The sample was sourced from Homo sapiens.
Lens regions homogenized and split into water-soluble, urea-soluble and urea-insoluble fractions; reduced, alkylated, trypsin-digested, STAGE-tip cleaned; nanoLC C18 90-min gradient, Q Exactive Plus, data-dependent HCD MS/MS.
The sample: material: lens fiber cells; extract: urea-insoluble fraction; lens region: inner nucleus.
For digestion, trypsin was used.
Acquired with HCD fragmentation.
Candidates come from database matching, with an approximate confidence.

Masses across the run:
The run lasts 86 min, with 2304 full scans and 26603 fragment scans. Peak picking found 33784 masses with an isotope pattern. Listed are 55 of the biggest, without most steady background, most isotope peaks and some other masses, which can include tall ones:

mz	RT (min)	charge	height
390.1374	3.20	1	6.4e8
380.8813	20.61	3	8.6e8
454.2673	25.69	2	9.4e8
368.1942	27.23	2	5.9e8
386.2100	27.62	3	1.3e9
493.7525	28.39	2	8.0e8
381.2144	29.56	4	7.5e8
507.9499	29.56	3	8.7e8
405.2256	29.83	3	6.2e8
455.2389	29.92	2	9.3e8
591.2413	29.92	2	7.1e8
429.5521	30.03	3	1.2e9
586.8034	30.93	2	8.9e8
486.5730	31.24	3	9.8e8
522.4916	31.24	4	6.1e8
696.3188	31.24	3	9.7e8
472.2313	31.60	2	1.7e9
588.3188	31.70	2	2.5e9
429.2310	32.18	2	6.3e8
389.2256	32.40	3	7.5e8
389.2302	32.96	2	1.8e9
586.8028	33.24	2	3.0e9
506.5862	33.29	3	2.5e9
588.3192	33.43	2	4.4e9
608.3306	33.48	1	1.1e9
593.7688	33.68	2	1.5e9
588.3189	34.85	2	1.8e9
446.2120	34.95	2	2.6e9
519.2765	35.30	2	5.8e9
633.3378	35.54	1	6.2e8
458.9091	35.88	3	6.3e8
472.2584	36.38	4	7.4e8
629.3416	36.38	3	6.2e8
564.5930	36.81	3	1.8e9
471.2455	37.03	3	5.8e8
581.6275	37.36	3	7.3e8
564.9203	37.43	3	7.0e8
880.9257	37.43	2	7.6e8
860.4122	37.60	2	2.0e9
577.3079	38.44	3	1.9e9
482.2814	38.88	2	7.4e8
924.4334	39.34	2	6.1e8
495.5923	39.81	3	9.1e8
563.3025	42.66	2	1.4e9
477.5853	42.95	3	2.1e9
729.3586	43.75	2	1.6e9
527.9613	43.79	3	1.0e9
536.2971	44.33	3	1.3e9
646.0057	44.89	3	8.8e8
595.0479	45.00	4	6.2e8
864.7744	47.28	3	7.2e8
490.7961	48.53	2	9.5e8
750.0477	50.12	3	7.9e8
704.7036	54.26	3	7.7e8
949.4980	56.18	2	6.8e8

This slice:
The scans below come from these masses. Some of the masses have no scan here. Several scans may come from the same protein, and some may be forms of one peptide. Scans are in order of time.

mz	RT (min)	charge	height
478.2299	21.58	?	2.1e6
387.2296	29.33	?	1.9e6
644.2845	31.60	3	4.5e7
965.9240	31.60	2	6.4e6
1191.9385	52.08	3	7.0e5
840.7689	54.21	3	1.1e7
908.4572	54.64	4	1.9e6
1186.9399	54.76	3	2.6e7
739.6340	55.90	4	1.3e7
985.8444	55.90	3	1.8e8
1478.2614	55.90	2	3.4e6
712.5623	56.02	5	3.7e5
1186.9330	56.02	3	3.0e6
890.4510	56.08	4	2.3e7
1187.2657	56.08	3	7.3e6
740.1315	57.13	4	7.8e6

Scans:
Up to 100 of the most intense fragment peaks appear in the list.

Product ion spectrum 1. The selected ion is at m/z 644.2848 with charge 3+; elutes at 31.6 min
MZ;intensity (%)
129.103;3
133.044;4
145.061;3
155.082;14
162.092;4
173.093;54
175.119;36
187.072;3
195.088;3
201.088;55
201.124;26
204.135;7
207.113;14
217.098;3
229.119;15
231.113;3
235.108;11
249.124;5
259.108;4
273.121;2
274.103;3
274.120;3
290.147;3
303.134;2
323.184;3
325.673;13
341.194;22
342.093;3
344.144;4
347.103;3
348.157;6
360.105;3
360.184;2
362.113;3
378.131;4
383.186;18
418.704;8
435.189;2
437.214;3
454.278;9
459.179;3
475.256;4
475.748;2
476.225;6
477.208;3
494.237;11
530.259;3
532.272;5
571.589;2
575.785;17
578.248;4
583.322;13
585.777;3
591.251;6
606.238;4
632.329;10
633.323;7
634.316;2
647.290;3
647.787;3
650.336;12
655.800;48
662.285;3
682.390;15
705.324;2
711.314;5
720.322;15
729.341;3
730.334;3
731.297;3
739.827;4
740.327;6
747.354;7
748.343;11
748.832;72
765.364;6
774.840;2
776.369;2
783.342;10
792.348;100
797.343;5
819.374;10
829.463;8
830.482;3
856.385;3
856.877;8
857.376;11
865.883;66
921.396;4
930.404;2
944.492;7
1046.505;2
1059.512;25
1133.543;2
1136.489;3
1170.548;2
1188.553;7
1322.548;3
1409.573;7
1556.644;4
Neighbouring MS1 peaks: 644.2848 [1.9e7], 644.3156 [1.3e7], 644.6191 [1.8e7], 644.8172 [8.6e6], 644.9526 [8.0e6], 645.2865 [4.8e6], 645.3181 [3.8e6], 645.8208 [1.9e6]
Explained peaks: 133.044 (imm. C(cam)), 145.061 (internal-SG), 173.093 (a2), 175.119 (y1), 187.072 (internal-GE), 201.088 (b2), 207.113 (internal-FS-CO), 217.098 (internal-FS-H2O), 235.108 (internal-FS), 273.121 (y2-NH3), 274.103 (internal-SGE), 290.147 (y2), 325.673 (y5²⁺), 347.103 (internal-GEC[Carbamidomethyl]), 348.157 (b3), 362.113 (internal-C[Carbamidomethyl]SN), 383.186 (y6²⁺), 418.704 (y7²⁺), 435.189 (b4), 437.214 (y3), 476.225 (y4-H2O), 477.208 (y4-NH3), 494.237 (y4), 532.272 (y9²⁺), 575.785 (y10²⁺), 632.329 (y5-H2O), 647.290 (y11-NH3²⁺), 647.787 (y11-NH3²⁺ isotope), 650.336 (y5), 655.800 (y11²⁺), 711.314 (y12-H2O²⁺), 720.322 (y12²⁺), 739.827 (y13-H2O²⁺), 740.327 (y13-H2O²⁺ isotope), 747.354 (y6-H2O), 748.343 (y6-NH3), 748.832 (y13²⁺), 765.364 (y6), 783.342 (y14-H2O²⁺), 792.348 (y14²⁺), 819.374 (y7-NH3), 856.877 (y15-H2O²⁺), 857.376 (y15-NH3²⁺), 865.883 (y15²⁺), 921.396 (y16-H2O²⁺), 930.404 (y16²⁺), 1046.505 (y9-NH3), 1133.543 (y10-NH3)
Candidate: AEFSGEC[Carbamidomethyl]SNLADRGFDR
Probability: 99%
Source protein: Beta-crystallin B1 (CRYBB1, P53674)
Further peaks fit a co-eluting peptide: VQDDFVEIHGK, 2+, precursor 643.82. Ions: 204.135 (y2), 341.194 (y3), 454.278 (y4), 583.322 (y5), 682.390 (y6), 829.463 (y7), 944.492 (y8), 1059.512 (y9)

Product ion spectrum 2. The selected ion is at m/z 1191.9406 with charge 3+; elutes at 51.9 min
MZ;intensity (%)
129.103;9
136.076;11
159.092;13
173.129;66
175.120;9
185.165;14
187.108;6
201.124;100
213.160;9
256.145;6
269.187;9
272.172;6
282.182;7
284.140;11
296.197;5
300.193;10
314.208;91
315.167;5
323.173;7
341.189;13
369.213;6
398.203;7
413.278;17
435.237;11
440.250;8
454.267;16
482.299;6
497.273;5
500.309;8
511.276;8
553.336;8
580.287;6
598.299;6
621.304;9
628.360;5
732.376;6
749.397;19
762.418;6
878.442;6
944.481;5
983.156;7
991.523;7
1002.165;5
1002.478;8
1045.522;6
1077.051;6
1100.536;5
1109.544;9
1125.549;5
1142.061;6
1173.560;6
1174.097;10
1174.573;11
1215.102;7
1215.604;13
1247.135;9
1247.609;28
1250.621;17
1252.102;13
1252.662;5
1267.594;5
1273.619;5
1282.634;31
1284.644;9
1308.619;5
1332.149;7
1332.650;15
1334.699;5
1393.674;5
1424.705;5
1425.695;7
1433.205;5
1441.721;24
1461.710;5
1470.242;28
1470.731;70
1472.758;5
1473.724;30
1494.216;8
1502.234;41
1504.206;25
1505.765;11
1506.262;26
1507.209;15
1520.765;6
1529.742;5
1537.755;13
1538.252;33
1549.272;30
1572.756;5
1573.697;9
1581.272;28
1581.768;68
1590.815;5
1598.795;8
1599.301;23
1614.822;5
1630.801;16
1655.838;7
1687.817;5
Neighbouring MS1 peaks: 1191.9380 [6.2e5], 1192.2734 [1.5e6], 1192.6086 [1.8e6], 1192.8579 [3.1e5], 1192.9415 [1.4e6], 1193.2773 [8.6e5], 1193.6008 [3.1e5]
Explained peaks: 136.076 (imm. Y), 159.092 (imm. W), 173.129 (a2), 175.120 (y1), 185.165 (internal-IV-CO), 187.108 (internal-VS), 201.124 (b2), 213.160 (internal-IV), 256.145 (internal-PW-CO), 272.172 (y2), 282.182 (internal-IVS-H2O), 284.140 (internal-PW), 296.197 (b3-H2O), 300.193 (internal-IVS), 314.208 (b3), 315.167 (internal-EKG), 413.278 (b4), 435.237 (y3), 482.299 (b5-H2O), 500.309 (b5), 553.336 (b6-H2O), 621.304 (y5), 732.376 (y6-NH3), 749.397 (y6), 878.442 (y7), 944.481 (y15²⁺), 991.523 (y8), 1100.536 (y18-NH3²⁺), 1173.560 (y19²⁺), 1273.619 (y21-H2O²⁺), 1332.149 (y22²⁺), 1332.650 (y22²⁺ isotope), 1441.721 (y24-CH4SO²⁺), 1470.242 (y25-CH4SO²⁺), 1470.731 (y25-CH4SO²⁺ isotope), 1473.724 (y24²⁺), 1502.234 (y25²⁺), 1505.765 (b27²⁺), 1506.262 (b27²⁺ isotope), 1537.755 (y26²⁺), 1538.252 (y26²⁺ isotope), 1549.272 (y27-CH4SO²⁺), 1572.756 (y27-NH3²⁺), 1581.272 (y27²⁺), 1581.768 (y27²⁺ isotope), 1598.795 (y28-CH4SO²⁺), 1599.301 (y28-CH4SO²⁺ isotope), 1630.801 (y28²⁺)
Candidate: SIIVSAGPWVAFEQSNFRGEM[Oxidation]FILEKGEYPR
Probability: 99%
Source protein: Beta-crystallin B1 (CRYBB1, P53674)

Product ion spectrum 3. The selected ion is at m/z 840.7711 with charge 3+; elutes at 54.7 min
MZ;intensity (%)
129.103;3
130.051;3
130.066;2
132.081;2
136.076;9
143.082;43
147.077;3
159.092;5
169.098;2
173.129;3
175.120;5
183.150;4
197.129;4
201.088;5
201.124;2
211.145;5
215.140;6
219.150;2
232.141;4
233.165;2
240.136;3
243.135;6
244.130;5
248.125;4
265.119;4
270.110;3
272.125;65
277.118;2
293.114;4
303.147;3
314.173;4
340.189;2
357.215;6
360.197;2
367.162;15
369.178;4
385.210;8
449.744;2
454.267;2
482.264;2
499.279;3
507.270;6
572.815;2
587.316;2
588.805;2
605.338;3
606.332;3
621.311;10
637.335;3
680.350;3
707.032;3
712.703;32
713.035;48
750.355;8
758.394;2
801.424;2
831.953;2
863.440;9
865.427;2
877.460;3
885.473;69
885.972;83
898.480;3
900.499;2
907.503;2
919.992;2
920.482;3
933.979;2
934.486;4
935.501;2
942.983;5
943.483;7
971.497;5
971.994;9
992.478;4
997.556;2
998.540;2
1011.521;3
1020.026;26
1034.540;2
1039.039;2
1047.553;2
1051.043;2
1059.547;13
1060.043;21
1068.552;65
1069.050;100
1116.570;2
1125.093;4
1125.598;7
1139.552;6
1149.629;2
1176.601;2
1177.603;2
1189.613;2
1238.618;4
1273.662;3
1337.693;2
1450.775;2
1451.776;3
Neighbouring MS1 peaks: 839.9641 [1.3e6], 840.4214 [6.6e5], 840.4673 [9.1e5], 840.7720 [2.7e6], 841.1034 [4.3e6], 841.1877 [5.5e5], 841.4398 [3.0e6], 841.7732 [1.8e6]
Explained peaks: 136.076 (imm. Y), 143.082 (b2), 175.120 (y1), 183.150 (internal-LP-CO), 201.088 (internal-AE), 211.145 (internal-LP), 215.140 (internal-EL-CO), 232.141 (y2), 243.135 (internal-EL), 244.130 (a3), 270.110 (internal-PGN[Deamidated]), 272.125 (b3), 277.118 (internal-FE), 314.173 (internal-AEL), 340.189 (internal-ELP), 357.215 (a4), 360.197 (y3), 367.162 (internal-PPGN[Deamidated]), 385.210 (b4), 454.267 (a5), 482.264 (b5), 507.270 (y4), 621.311 (y5), 750.355 (y6), 863.440 (y7), 877.460 (b16-NH3²⁺), 885.473 (y14²⁺), 885.972 (b16²⁺), 933.979 (y15-H2O²⁺), 934.486 (y15-H2O²⁺ isotope), 942.983 (y15²⁺), 943.483 (y15²⁺ isotope), 971.497 (y16²⁺), 971.994 (y16²⁺ isotope), 992.478 (y8), 1020.026 (y17²⁺), 1059.547 (y18-H2O²⁺), 1060.043 (y18-NH3²⁺), 1068.552 (y18²⁺), 1069.050 (y18²⁺ isotope), 1116.570 (y19-NH3²⁺), 1125.093 (y19²⁺), 1125.598 (y19²⁺ isotope), 1139.552 (y9), 1189.613 (y20²⁺), 1238.618 (y10), 1337.693 (y11), 1450.775 (y12), 1451.776 (y12 isotope)
Candidate: AAELPPGN[Deamidated]YRLVVFELENFQGR
Probability: 90%
Source protein: Beta-crystallin B1 (CRYBB1, P53674)

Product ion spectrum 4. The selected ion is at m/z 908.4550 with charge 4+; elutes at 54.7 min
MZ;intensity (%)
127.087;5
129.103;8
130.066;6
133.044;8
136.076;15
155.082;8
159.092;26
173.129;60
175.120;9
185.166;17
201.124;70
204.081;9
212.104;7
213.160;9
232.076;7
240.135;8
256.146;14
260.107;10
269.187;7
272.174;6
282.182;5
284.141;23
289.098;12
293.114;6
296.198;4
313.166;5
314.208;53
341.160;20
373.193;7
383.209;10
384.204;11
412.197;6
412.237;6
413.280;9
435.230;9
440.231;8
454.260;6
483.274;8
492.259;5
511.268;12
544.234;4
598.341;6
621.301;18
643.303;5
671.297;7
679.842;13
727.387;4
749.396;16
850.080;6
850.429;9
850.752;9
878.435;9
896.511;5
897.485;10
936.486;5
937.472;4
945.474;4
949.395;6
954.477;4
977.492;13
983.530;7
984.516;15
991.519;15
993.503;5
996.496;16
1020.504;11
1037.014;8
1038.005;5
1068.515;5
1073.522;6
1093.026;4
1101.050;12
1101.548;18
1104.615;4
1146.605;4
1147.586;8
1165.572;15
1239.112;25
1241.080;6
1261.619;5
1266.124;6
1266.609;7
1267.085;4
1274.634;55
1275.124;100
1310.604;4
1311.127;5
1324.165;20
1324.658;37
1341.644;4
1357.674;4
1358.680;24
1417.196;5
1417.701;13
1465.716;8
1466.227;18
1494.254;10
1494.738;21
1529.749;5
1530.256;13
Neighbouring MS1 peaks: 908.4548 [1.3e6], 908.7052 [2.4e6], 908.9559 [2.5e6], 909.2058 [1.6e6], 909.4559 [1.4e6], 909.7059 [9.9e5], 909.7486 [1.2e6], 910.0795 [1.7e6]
Explained peaks: 136.076 (imm. Y), 159.092 (imm. W), 173.129 (a2), 175.120 (y1), 201.124 (b2), 272.174 (y2), 296.198 (b3-H2O), 314.208 (b3), 341.160 (internal-GPW), 383.209 (internal-PWV), 412.197 (internal-AGPW), 413.280 (b4), 435.230 (y3), 440.231 (internal-GPWV), 621.301 (y5), 749.396 (y6), 850.752 (y20³⁺), 878.435 (y7), 991.519 (y8), 1073.522 (y17²⁺), 1104.615 (y9), 1266.609 (y20-H2O²⁺), 1267.085 (y20-NH3²⁺), 1311.127 (y21²⁺)
Candidate: SIIVSAGPWVAFEQSNFRGE[Carbamidomethyl]M[Oxidation]FILEKGEYPR
Probability: 30%
Source protein: Beta-crystallin B1 (CRYBB1, P53674), if the peptide is right

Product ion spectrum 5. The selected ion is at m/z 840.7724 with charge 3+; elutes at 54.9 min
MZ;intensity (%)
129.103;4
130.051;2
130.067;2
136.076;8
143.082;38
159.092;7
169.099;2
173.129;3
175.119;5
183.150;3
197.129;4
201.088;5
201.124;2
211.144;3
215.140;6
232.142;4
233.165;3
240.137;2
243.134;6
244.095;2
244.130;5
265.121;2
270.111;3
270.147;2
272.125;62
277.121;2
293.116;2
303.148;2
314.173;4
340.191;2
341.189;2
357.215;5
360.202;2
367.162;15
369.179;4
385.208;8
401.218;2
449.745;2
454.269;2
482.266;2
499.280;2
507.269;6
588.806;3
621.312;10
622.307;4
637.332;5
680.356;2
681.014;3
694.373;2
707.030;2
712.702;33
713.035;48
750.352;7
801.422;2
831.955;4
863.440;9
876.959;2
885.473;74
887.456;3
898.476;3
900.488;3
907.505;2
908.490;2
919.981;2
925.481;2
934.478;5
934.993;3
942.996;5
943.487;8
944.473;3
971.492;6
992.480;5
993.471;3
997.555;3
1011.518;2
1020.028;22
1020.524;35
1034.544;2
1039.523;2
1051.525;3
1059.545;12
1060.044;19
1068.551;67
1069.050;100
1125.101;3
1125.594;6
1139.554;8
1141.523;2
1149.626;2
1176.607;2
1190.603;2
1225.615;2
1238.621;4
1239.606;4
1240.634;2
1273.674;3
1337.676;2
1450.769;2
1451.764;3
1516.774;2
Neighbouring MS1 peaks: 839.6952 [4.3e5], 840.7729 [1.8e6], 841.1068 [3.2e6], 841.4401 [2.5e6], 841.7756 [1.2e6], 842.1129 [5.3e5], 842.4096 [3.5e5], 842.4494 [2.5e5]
The same precursor as scan 3 and at about the same time. The peaks in common include scan 3's y11, y12, y14²⁺, y15²⁺, y16²⁺, y17²⁺, y18²⁺ and y19²⁺.
Explained peaks: 136.076 (imm. Y), 143.082 (b2), 175.119 (y1), 183.150 (internal-LP-CO), 201.088 (internal-AE), 211.144 (internal-LP), 215.140 (internal-EL-CO), 232.142 (y2), 243.134 (internal-EL), 244.095 (internal-EN), 244.130 (a3), 270.111 (internal-PGN[Deamidated]), 272.125 (b3), 277.121 (internal-FE), 314.173 (internal-AEL), 357.215 (a4), 360.202 (y3), 367.162 (y6-NH3²⁺), 385.208 (b4), 454.269 (a5), 482.266 (b5), 507.269 (y4), 621.312 (y5), 750.352 (y6), 863.440 (y7), 876.959 (b16-H2O²⁺), 885.473 (y14²⁺), 934.478 (y15-NH3²⁺), 942.996 (y15²⁺), 971.492 (y16²⁺), 992.480 (y8), 1011.518 (y17-NH3²⁺), 1020.028 (y17²⁺), 1020.524 (y17²⁺ isotope), 1059.545 (y18-H2O²⁺), 1060.044 (y18-NH3²⁺), 1068.551 (y18²⁺), 1069.050 (y18²⁺ isotope), 1125.101 (y19²⁺), 1125.594 (y19²⁺ isotope), 1139.554 (y9), 1238.621 (y10), 1337.676 (y11), 1450.769 (y12), 1451.764 (y12 isotope)
Candidate: AAELPPGN[Deamidated]YRLVVFELENFQGR
Probability: 99%
Source protein: Beta-crystallin B1 (CRYBB1, P53674)

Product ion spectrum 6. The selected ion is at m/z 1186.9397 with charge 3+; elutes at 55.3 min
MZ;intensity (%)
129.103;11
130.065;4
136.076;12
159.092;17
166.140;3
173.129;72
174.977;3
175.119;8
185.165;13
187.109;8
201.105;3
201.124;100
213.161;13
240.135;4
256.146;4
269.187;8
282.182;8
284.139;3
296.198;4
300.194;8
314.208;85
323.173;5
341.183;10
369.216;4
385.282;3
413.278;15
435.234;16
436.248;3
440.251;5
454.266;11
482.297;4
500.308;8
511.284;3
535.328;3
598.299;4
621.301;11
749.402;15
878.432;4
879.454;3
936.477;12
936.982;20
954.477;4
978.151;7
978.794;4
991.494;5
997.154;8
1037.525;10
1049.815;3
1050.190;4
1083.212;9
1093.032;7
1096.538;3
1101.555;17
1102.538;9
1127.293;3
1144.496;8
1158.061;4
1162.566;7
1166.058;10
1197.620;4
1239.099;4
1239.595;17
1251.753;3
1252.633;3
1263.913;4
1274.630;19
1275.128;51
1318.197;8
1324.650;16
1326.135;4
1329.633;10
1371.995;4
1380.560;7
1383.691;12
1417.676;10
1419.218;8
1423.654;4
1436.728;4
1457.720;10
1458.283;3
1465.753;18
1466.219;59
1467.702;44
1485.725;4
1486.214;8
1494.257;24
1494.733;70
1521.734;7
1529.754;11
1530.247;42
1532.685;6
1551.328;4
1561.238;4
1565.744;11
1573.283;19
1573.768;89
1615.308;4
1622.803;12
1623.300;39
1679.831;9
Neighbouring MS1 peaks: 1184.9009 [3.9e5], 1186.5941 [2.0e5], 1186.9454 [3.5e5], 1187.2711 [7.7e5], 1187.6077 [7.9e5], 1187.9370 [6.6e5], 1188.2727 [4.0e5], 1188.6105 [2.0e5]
Relative to scan 2, the neutral mass is about 15.00 Da lighter. The peaks in common include that scan's b3, b4, b5, y1, y3, y5, y6 and y7. Shifted by that mass, divided by the ion's charge: that scan's y19²⁺ to 1166.058, y22²⁺ to 1324.650, y24²⁺ to 1466.219, y25²⁺ to 1494.733, y26²⁺ to 1530.247.
Explained peaks: 136.076 (imm. Y), 159.092 (imm. W), 173.129 (a2), 175.119 (y1), 185.165 (internal-IV-CO), 187.109 (internal-VS), 201.124 (b2), 213.161 (internal-IV), 256.146 (internal-PW-CO), 282.182 (internal-IVS-H2O), 284.139 (internal-PW), 296.198 (b3-H2O), 300.194 (internal-IVS), 314.208 (b3), 385.282 (a4), 413.278 (b4), 435.234 (y3), 482.297 (b5-H2O), 500.308 (b5), 621.301 (y5), 749.402 (y6), 878.432 (y7), 936.477 (y15²⁺), 936.982 (y15²⁺ isotope), 1037.525 (y17²⁺), 1093.032 (y18-NH3²⁺), 1101.555 (y18²⁺), 1166.058 (y19²⁺), 1239.595 (y20²⁺), 1275.128 (y21²⁺), 1324.650 (y22²⁺), 1417.676 (y23²⁺), 1457.720 (y24-NH3²⁺), 1466.219 (y24²⁺), 1485.725 (y25-H2O²⁺), 1486.214 (y25-NH3²⁺), 1494.733 (y25²⁺), 1521.734 (y26-NH3²⁺), 1530.247 (y26²⁺), 1573.768 (y27²⁺), 1623.300 (y28²⁺), 1679.831 (y29²⁺)
Candidate: SIIVSAGPWVAFEQSN[Deamidated]FRGEMFILEKGEYPR
Probability: 60%
Could also be: SIIVSAGPWVAFEQ[Deamidated]SNFRGEMFILEKGEYPR (5%)
The fragments leave the site open.
Source protein: Beta-crystallin B1 (CRYBB1, P53674), if the peptide is right

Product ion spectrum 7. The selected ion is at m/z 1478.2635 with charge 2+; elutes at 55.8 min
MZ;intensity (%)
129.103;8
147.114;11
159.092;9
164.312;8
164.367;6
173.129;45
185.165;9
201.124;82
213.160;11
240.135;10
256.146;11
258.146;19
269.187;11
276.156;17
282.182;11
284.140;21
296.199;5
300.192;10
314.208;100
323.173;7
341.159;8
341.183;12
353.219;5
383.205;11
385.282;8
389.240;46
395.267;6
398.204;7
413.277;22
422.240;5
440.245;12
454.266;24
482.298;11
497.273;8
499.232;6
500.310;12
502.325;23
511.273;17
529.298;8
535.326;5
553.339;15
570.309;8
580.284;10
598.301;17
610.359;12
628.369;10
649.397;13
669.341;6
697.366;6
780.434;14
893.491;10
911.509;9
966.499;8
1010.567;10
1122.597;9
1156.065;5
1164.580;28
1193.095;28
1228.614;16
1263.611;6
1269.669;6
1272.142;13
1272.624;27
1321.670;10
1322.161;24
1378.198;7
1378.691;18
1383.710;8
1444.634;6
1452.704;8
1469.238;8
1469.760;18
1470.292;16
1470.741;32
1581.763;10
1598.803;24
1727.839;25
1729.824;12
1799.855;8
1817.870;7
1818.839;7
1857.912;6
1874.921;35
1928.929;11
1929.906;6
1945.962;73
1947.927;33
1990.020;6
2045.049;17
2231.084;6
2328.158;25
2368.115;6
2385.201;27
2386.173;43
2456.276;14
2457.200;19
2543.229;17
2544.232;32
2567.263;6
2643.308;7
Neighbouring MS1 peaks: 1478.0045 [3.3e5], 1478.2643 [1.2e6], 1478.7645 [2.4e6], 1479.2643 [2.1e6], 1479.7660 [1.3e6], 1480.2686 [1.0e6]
Relative to scan 2, this peptide measures about 618.29 Da lighter. Recurring here: that scan's b2, b3, b4 and b5. Moved by the same mass, divided by the ion's charge: that scan's y24²⁺ to 1164.580 (y19²⁺ here), y25²⁺ to 1193.095 (y20²⁺ here), y26²⁺ to 1228.614 (y21²⁺ here), y27²⁺ to 1272.142 (y22²⁺ here), y28²⁺ to 1321.670 (y23²⁺ here).
Explained peaks: 129.103 (y1-H2O), 147.114 (y1), 159.092 (imm. W), 173.129 (a2), 185.165 (internal-IV-CO), 201.124 (b2), 213.160 (internal-IV), 256.146 (internal-PW-CO), 258.146 (y2-H2O), 276.156 (y2), 282.182 (internal-IVS-H2O), 284.140 (internal-PW), 296.199 (b3-H2O), 300.192 (internal-IVS), 314.208 (b3), 385.282 (a4), 389.240 (y3), 395.267 (b4-H2O), 413.277 (b4), 482.298 (b5-H2O), 500.310 (b5), 502.325 (y4), 553.339 (b6-H2O), 610.359 (b7-H2O), 628.369 (b7), 649.397 (y5), 780.434 (y6), 893.491 (b9-H2O), 911.509 (b9), 966.499 (y8), 1010.567 (b10), 1122.597 (y9), 1156.065 (y19-NH3²⁺), 1164.580 (y19²⁺), 1193.095 (y20²⁺), 1228.614 (y21²⁺), 1263.611 (y22-NH3²⁺), 1269.669 (y10), 1272.142 (y22²⁺), 1321.670 (y23²⁺), 1322.161 (y23²⁺ isotope), 1378.198 (y24²⁺), 1378.691 (y24²⁺ isotope), 1383.710 (y11), 1469.238 (precursor-H2O²⁺), 1469.760 (precursor-NH3²⁺), 1470.741 (y12), 1581.763 (y13-NH3), 1598.803 (y13), 1727.839 (y14), 1857.912 (y15-NH3), 1874.921 (y15), 1928.929 (y16-NH3), 1945.962 (y16), 1990.020 (b18), 2045.049 (y17), 2231.084 (y18), 2328.158 (y19), 2368.115 (y20-NH3), 2385.201 (y20), 2543.229 (y22), 2544.232 (y22 isotope), 2567.263 (b23)
Candidate: SIIVSAGPWVAFEQSNFRGEMFILEK
Probability: 99%
Source protein: Beta-crystallin B1 (CRYBB1, P53674)

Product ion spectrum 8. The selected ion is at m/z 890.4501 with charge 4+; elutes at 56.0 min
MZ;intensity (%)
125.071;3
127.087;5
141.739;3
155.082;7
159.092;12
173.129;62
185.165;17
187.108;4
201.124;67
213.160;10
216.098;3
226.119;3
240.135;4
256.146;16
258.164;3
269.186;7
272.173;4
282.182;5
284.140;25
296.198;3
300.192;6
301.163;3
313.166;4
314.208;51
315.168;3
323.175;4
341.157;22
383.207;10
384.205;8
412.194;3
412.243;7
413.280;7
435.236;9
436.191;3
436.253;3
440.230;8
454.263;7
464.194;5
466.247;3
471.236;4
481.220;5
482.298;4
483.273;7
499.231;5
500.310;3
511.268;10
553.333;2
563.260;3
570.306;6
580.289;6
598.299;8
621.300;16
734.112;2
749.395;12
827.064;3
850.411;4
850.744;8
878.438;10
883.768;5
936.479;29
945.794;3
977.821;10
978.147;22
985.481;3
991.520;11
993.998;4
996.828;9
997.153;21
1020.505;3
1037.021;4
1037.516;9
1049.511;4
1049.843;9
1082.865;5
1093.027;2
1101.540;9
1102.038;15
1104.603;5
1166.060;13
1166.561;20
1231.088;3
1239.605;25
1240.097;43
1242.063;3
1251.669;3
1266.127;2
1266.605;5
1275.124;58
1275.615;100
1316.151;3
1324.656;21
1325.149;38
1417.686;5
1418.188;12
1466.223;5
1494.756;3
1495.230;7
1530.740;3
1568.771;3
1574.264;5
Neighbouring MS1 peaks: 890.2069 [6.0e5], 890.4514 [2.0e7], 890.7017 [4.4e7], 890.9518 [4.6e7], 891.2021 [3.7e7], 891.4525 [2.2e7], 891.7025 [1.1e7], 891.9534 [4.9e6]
Compared with scan 2, this peptide measures about 15.03 Da lighter. The peaks in common include that scan's b4, b5, y2, y3, y5, y6, y7 and y8. Moved by the same mass, divided by the ion's charge: that scan's y19²⁺ to 1166.060, y22²⁺ to 1324.656, y24²⁺ to 1466.223.
Explained peaks: 127.087 (internal-GP-CO), 155.082 (internal-GP), 159.092 (imm. W), 173.129 (a2), 185.165 (internal-IV-CO), 187.108 (internal-VS), 201.124 (b2), 213.160 (internal-IV), 216.098 (internal-QS), 226.119 (internal-AGP), 256.146 (internal-PW-CO), 272.173 (y2), 282.182 (internal-IVS-H2O), 284.140 (internal-PW), 296.198 (b3-H2O), 300.192 (internal-IVS), 314.208 (b3), 315.168 (internal-EKG), 383.207 (internal-PWV), 413.280 (b4), 435.236 (y3), 440.230 (internal-GPWV), 482.298 (b5-H2O), 500.310 (b5), 553.333 (b6-H2O), 621.300 (y5), 749.395 (y6), 850.411 (y21³⁺), 850.744 (y21³⁺ isotope), 878.438 (y7), 936.479 (y15²⁺), 977.821 (y24³⁺), 978.147 (y24³⁺ isotope), 985.481 (y16-NH3²⁺), 991.520 (y8), 993.998 (y16²⁺), 996.828 (y25³⁺), 1020.505 (y26³⁺), 1037.516 (y17²⁺), 1049.511 (y27³⁺), 1049.843 (y27³⁺ isotope), 1093.027 (y18-NH3²⁺), 1101.540 (y18²⁺), 1102.038 (y18²⁺ isotope), 1104.603 (y9), 1166.060 (y19²⁺), 1166.561 (y19²⁺ isotope), 1231.088 (y20-NH3²⁺), 1239.605 (y20²⁺), 1240.097 (y20²⁺ isotope), 1251.669 (y10), 1266.127 (y21-H2O²⁺), 1266.605 (y21-NH3²⁺), 1275.124 (y21²⁺), 1275.615 (b23-H2O²⁺), 1316.151 (y22-NH3²⁺), 1324.656 (y22²⁺), 1325.149 (y22²⁺ isotope), 1417.686 (y23²⁺), 1418.188 (y23²⁺ isotope), 1466.223 (y24²⁺), 1494.756 (y12-NH3), 1568.771 (y13)
Candidate: SIIVSAGPWVAFEQSN[Deamidated]FRGEMFILEKGEYPR
Probability: 95%
Source protein: Beta-crystallin B1 (CRYBB1, P53674)

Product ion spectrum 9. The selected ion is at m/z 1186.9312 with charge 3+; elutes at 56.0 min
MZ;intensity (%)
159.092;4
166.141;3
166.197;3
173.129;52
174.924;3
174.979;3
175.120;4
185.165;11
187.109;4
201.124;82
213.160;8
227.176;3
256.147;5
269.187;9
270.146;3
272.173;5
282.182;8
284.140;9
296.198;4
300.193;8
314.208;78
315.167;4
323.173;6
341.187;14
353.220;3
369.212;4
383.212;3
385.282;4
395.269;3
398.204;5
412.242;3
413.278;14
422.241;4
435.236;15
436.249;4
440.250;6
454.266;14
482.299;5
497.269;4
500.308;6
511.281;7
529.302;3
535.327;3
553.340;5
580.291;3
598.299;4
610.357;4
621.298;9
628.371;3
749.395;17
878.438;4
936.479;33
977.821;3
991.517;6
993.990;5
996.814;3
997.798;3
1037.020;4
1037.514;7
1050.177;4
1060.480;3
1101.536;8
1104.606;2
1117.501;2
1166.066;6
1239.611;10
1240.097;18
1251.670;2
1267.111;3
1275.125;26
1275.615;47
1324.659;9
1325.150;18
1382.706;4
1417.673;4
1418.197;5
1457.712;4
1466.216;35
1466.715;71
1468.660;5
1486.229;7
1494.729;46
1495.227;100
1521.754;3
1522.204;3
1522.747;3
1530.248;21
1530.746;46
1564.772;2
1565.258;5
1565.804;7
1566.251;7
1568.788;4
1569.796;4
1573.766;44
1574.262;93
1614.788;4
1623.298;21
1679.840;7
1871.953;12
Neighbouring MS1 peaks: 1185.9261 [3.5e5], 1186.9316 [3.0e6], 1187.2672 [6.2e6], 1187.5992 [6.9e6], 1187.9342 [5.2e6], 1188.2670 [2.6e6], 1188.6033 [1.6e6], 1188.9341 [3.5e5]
Same neutral mass as scan 8, in a different charge state and at about the same time. The peaks in common include that scan's y17²⁺, y18²⁺, y19²⁺, y20²⁺, y21²⁺, y22²⁺, y23²⁺ and y24²⁺.
Explained peaks: 159.092 (imm. W), 173.129 (a2), 175.120 (y1), 185.165 (internal-IV-CO), 187.109 (internal-VS), 201.124 (b2), 213.160 (internal-IV), 227.176 (internal-II), 256.147 (internal-PW-CO), 272.173 (y2), 282.182 (internal-IVS-H2O), 284.140 (internal-PW), 296.198 (b3-H2O), 300.193 (internal-IVS), 314.208 (b3), 315.167 (internal-EKG), 383.212 (internal-PWV), 385.282 (a4), 395.269 (b4-H2O), 413.278 (b4), 435.236 (y3), 482.299 (b5-H2O), 500.308 (b5), 553.340 (b6-H2O), 610.357 (b7-H2O), 621.298 (y5), 628.371 (b7), 749.395 (y6), 878.438 (y7), 936.479 (y15²⁺), 991.517 (y8), 993.990 (y16²⁺), 1037.514 (y17²⁺), 1101.536 (y18²⁺), 1104.606 (y9), 1166.066 (y19²⁺), 1239.611 (y20²⁺), 1251.670 (y10), 1275.125 (y21²⁺), 1275.615 (b23-H2O²⁺), 1324.659 (y22²⁺), 1325.150 (y22²⁺ isotope), 1382.706 (y11), 1417.673 (y23²⁺), 1457.712 (y24-NH3²⁺), 1466.216 (y24²⁺), 1466.715 (y24²⁺ isotope), 1486.229 (y25-NH3²⁺), 1494.729 (y25²⁺), 1495.227 (y25²⁺ isotope), 1521.754 (y26-NH3²⁺), 1530.248 (y26²⁺), 1530.746 (y26²⁺ isotope), 1564.772 (y27-H2O²⁺), 1565.258 (y27-NH3²⁺), 1568.788 (y13), 1569.796 (y13 isotope), 1573.766 (y27²⁺), 1574.262 (y27²⁺ isotope), 1614.788 (y28-NH3²⁺), 1623.298 (y28²⁺), 1679.840 (y29²⁺), 1871.953 (y15)
Candidate: SIIVSAGPWVAFEQSN[Deamidated]FRGEMFILEKGEYPR
Probability: 95%
Source protein: Beta-crystallin B1 (CRYBB1, P53674)

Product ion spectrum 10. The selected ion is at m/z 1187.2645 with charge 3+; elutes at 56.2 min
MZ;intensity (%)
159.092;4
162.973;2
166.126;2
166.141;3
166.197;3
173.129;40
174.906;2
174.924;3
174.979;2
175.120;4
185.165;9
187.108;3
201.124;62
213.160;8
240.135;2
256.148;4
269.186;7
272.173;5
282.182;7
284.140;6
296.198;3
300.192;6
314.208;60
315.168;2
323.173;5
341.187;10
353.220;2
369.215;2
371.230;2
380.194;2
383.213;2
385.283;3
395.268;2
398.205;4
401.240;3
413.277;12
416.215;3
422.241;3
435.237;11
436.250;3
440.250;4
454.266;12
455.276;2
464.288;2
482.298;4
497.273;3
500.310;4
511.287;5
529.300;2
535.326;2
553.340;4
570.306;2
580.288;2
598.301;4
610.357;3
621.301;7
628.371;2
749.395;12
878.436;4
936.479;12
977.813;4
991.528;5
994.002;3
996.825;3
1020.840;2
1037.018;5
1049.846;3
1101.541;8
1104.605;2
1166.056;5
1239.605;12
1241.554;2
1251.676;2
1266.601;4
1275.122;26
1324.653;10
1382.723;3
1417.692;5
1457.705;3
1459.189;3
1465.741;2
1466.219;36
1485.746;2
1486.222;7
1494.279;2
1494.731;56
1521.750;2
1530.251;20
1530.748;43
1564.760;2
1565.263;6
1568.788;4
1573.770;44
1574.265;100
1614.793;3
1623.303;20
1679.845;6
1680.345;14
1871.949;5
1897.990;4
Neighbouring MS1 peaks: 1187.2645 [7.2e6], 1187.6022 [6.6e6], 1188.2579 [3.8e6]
Explained peaks: 159.092 (imm. W), 173.129 (a2), 175.120 (y1), 185.165 (internal-IV-CO), 187.108 (internal-VS), 201.124 (b2), 213.160 (internal-IV), 256.148 (internal-PW-CO), 272.173 (y2), 282.182 (internal-IVS-H2O), 284.140 (internal-PW), 296.198 (b3-H2O), 300.192 (internal-IVS), 314.208 (b3), 315.168 (internal-EKG), 353.220 (internal-LEK-H2O), 371.230 (internal-LEK), 385.283 (a4), 395.268 (b4-H2O), 413.277 (b4), 435.237 (y3), 482.298 (b5-H2O), 500.310 (b5), 553.340 (b6-H2O), 610.357 (b7-H2O), 621.301 (y5), 628.371 (b7), 749.395 (y6), 878.436 (y7), 936.479 (y15²⁺), 991.528 (y8), 994.002 (y16²⁺), 1101.541 (y18²⁺), 1104.605 (y9), 1166.056 (y19²⁺), 1239.605 (y20²⁺), 1251.676 (y10), 1266.601 (y21-NH3²⁺), 1275.122 (y21²⁺), 1324.653 (y22²⁺), 1382.723 (y11), 1417.692 (y23²⁺), 1457.705 (y24-NH3²⁺), 1466.219 (y24²⁺), 1486.222 (y25-NH3²⁺), 1494.731 (y25²⁺), 1521.750 (y26-NH3²⁺), 1530.251 (y26²⁺), 1530.748 (y26²⁺ isotope), 1564.760 (y27-H2O²⁺), 1565.263 (y27-NH3²⁺), 1568.788 (y13), 1573.770 (y27²⁺), 1574.265 (y27²⁺ isotope), 1614.793 (y28-NH3²⁺), 1623.303 (y28²⁺), 1679.845 (y29²⁺), 1680.345 (y29²⁺ isotope), 1871.949 (y15)
Candidate: SIIVSAGPWVAFEQSN[Deamidated]FRGEMFILEKGEYPR at M+1
Probability: 55%
Could also be: SIIVSAGPWVAFEQ[Deamidated]SNFRGEMFILEKGEYPR at M+1 (35%)
Source protein: Beta-crystallin B1 (CRYBB1, P53674)

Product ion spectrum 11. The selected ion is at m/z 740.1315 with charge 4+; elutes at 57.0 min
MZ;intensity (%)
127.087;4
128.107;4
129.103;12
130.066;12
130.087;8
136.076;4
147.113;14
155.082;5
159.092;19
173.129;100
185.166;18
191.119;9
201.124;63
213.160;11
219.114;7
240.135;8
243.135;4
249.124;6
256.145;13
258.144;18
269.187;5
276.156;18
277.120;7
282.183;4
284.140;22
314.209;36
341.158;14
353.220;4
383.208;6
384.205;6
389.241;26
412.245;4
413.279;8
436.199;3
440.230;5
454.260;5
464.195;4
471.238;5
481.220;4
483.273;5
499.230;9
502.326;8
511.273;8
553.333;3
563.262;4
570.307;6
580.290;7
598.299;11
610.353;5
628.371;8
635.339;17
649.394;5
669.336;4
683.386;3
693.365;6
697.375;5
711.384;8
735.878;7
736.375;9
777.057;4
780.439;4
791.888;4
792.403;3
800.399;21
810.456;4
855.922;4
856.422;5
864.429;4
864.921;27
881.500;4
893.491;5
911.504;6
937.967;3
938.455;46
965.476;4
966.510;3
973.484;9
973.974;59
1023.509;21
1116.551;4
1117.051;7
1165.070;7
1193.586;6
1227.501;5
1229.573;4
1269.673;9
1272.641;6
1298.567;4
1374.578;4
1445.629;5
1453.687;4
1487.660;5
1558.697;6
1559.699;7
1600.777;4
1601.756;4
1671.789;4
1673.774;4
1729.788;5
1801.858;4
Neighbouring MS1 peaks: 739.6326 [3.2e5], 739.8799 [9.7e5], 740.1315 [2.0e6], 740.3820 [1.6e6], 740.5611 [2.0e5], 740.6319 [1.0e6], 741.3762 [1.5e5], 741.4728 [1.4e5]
Explained peaks: 127.087 (internal-GP-CO), 129.103 (y1-H2O), 130.087 (y1-NH3), 147.113 (y1), 155.082 (internal-GP), 159.092 (imm. W), 173.129 (a2), 185.166 (internal-IV-CO), 191.119 (internal-AF-CO), 201.124 (b2), 213.160 (internal-IV), 219.114 (internal-AF), 243.135 (internal-LE), 249.124 (internal-FE-CO), 256.145 (internal-PW-CO), 258.144 (y2-H2O), 276.156 (y2), 277.120 (internal-FE), 284.140 (internal-PW), 314.209 (b3), 383.208 (internal-PWV), 389.241 (y3), 413.279 (b4), 440.230 (internal-GPWV), 502.326 (y4), 553.333 (b6-H2O), 610.353 (b7-H2O), 628.371 (b7), 635.339 (y10²⁺), 649.394 (y5), 736.375 (y12²⁺), 777.057 (y19³⁺), 780.439 (y6), 791.888 (y13-NH3²⁺), 800.399 (y13²⁺), 855.922 (y14-H2O²⁺), 856.422 (y14-H2O²⁺ isotope), 864.921 (y14²⁺), 893.491 (b9-H2O), 911.504 (b9), 938.455 (y15²⁺), 973.974 (y16²⁺), 1023.509 (y17²⁺), 1116.551 (y18²⁺), 1117.051 (y18²⁺ isotope), 1165.070 (y19²⁺), 1193.586 (y20²⁺), 1269.673 (y10)
Candidate: SIIVSAGPWVAFEQSN[Deamidated]FRGEMFILEK at M+1
Probability: 70%
Could also be: SIIVSAGPWVAFEQ[Deamidated]SNFRGEMFILEK at M+1 (15%)
Source protein: Beta-crystallin B1 (CRYBB1, P53674)

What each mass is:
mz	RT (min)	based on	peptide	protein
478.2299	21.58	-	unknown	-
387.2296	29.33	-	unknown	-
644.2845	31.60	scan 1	AEFSGEC[Carbamidomethyl]SNLADRGFDR	CRYBB1
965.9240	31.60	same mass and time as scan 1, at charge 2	AEFSGEC[Carbamidomethyl]SNLADRGFDR	CRYBB1
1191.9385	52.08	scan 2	SIIVSAGPWVAFEQSNFRGEM[Oxidation]FILEKGEYPR	CRYBB1
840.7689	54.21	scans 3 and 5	AAELPPGN[Deamidated]YRLVVFELENFQGR	CRYBB1
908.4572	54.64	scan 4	SIIVSAGPWVAFEQSNFRGE[Carbamidomethyl]M[Oxidation]FILEKGEYPR (only a guess)	CRYBB1, if the peptide is right
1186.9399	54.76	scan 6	SIIVSAGPWVAFEQSN[Deamidated]FRGEMFILEKGEYPR (uncertain)	CRYBB1, if the peptide is right
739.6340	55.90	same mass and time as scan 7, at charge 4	SIIVSAGPWVAFEQSNFRGEMFILEK	CRYBB1
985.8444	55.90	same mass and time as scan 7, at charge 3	SIIVSAGPWVAFEQSNFRGEMFILEK	CRYBB1
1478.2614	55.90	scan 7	SIIVSAGPWVAFEQSNFRGEMFILEK	CRYBB1
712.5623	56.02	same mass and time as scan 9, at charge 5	SIIVSAGPWVAFEQSN[Deamidated]FRGEMFILEKGEYPR	CRYBB1
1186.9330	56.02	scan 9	SIIVSAGPWVAFEQSN[Deamidated]FRGEMFILEKGEYPR	CRYBB1
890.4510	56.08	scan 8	SIIVSAGPWVAFEQSN[Deamidated]FRGEMFILEKGEYPR	CRYBB1
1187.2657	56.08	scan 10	SIIVSAGPWVAFEQSN[Deamidated]FRGEMFILEKGEYPR at M+1 (uncertain)	CRYBB1
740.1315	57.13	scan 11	SIIVSAGPWVAFEQSN[Deamidated]FRGEMFILEK at M+1 (uncertain)	CRYBB1

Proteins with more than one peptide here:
- Scans 1, 2, 3, 5, 7, 8, 9, 10 and 11: 4 peptides of Beta-crystallin B1 (CRYBB1, P53674). These scans cover residues 51-72, 74-90 and 93-123 of its 252 residues. Scans 4 and 6 may belong here too.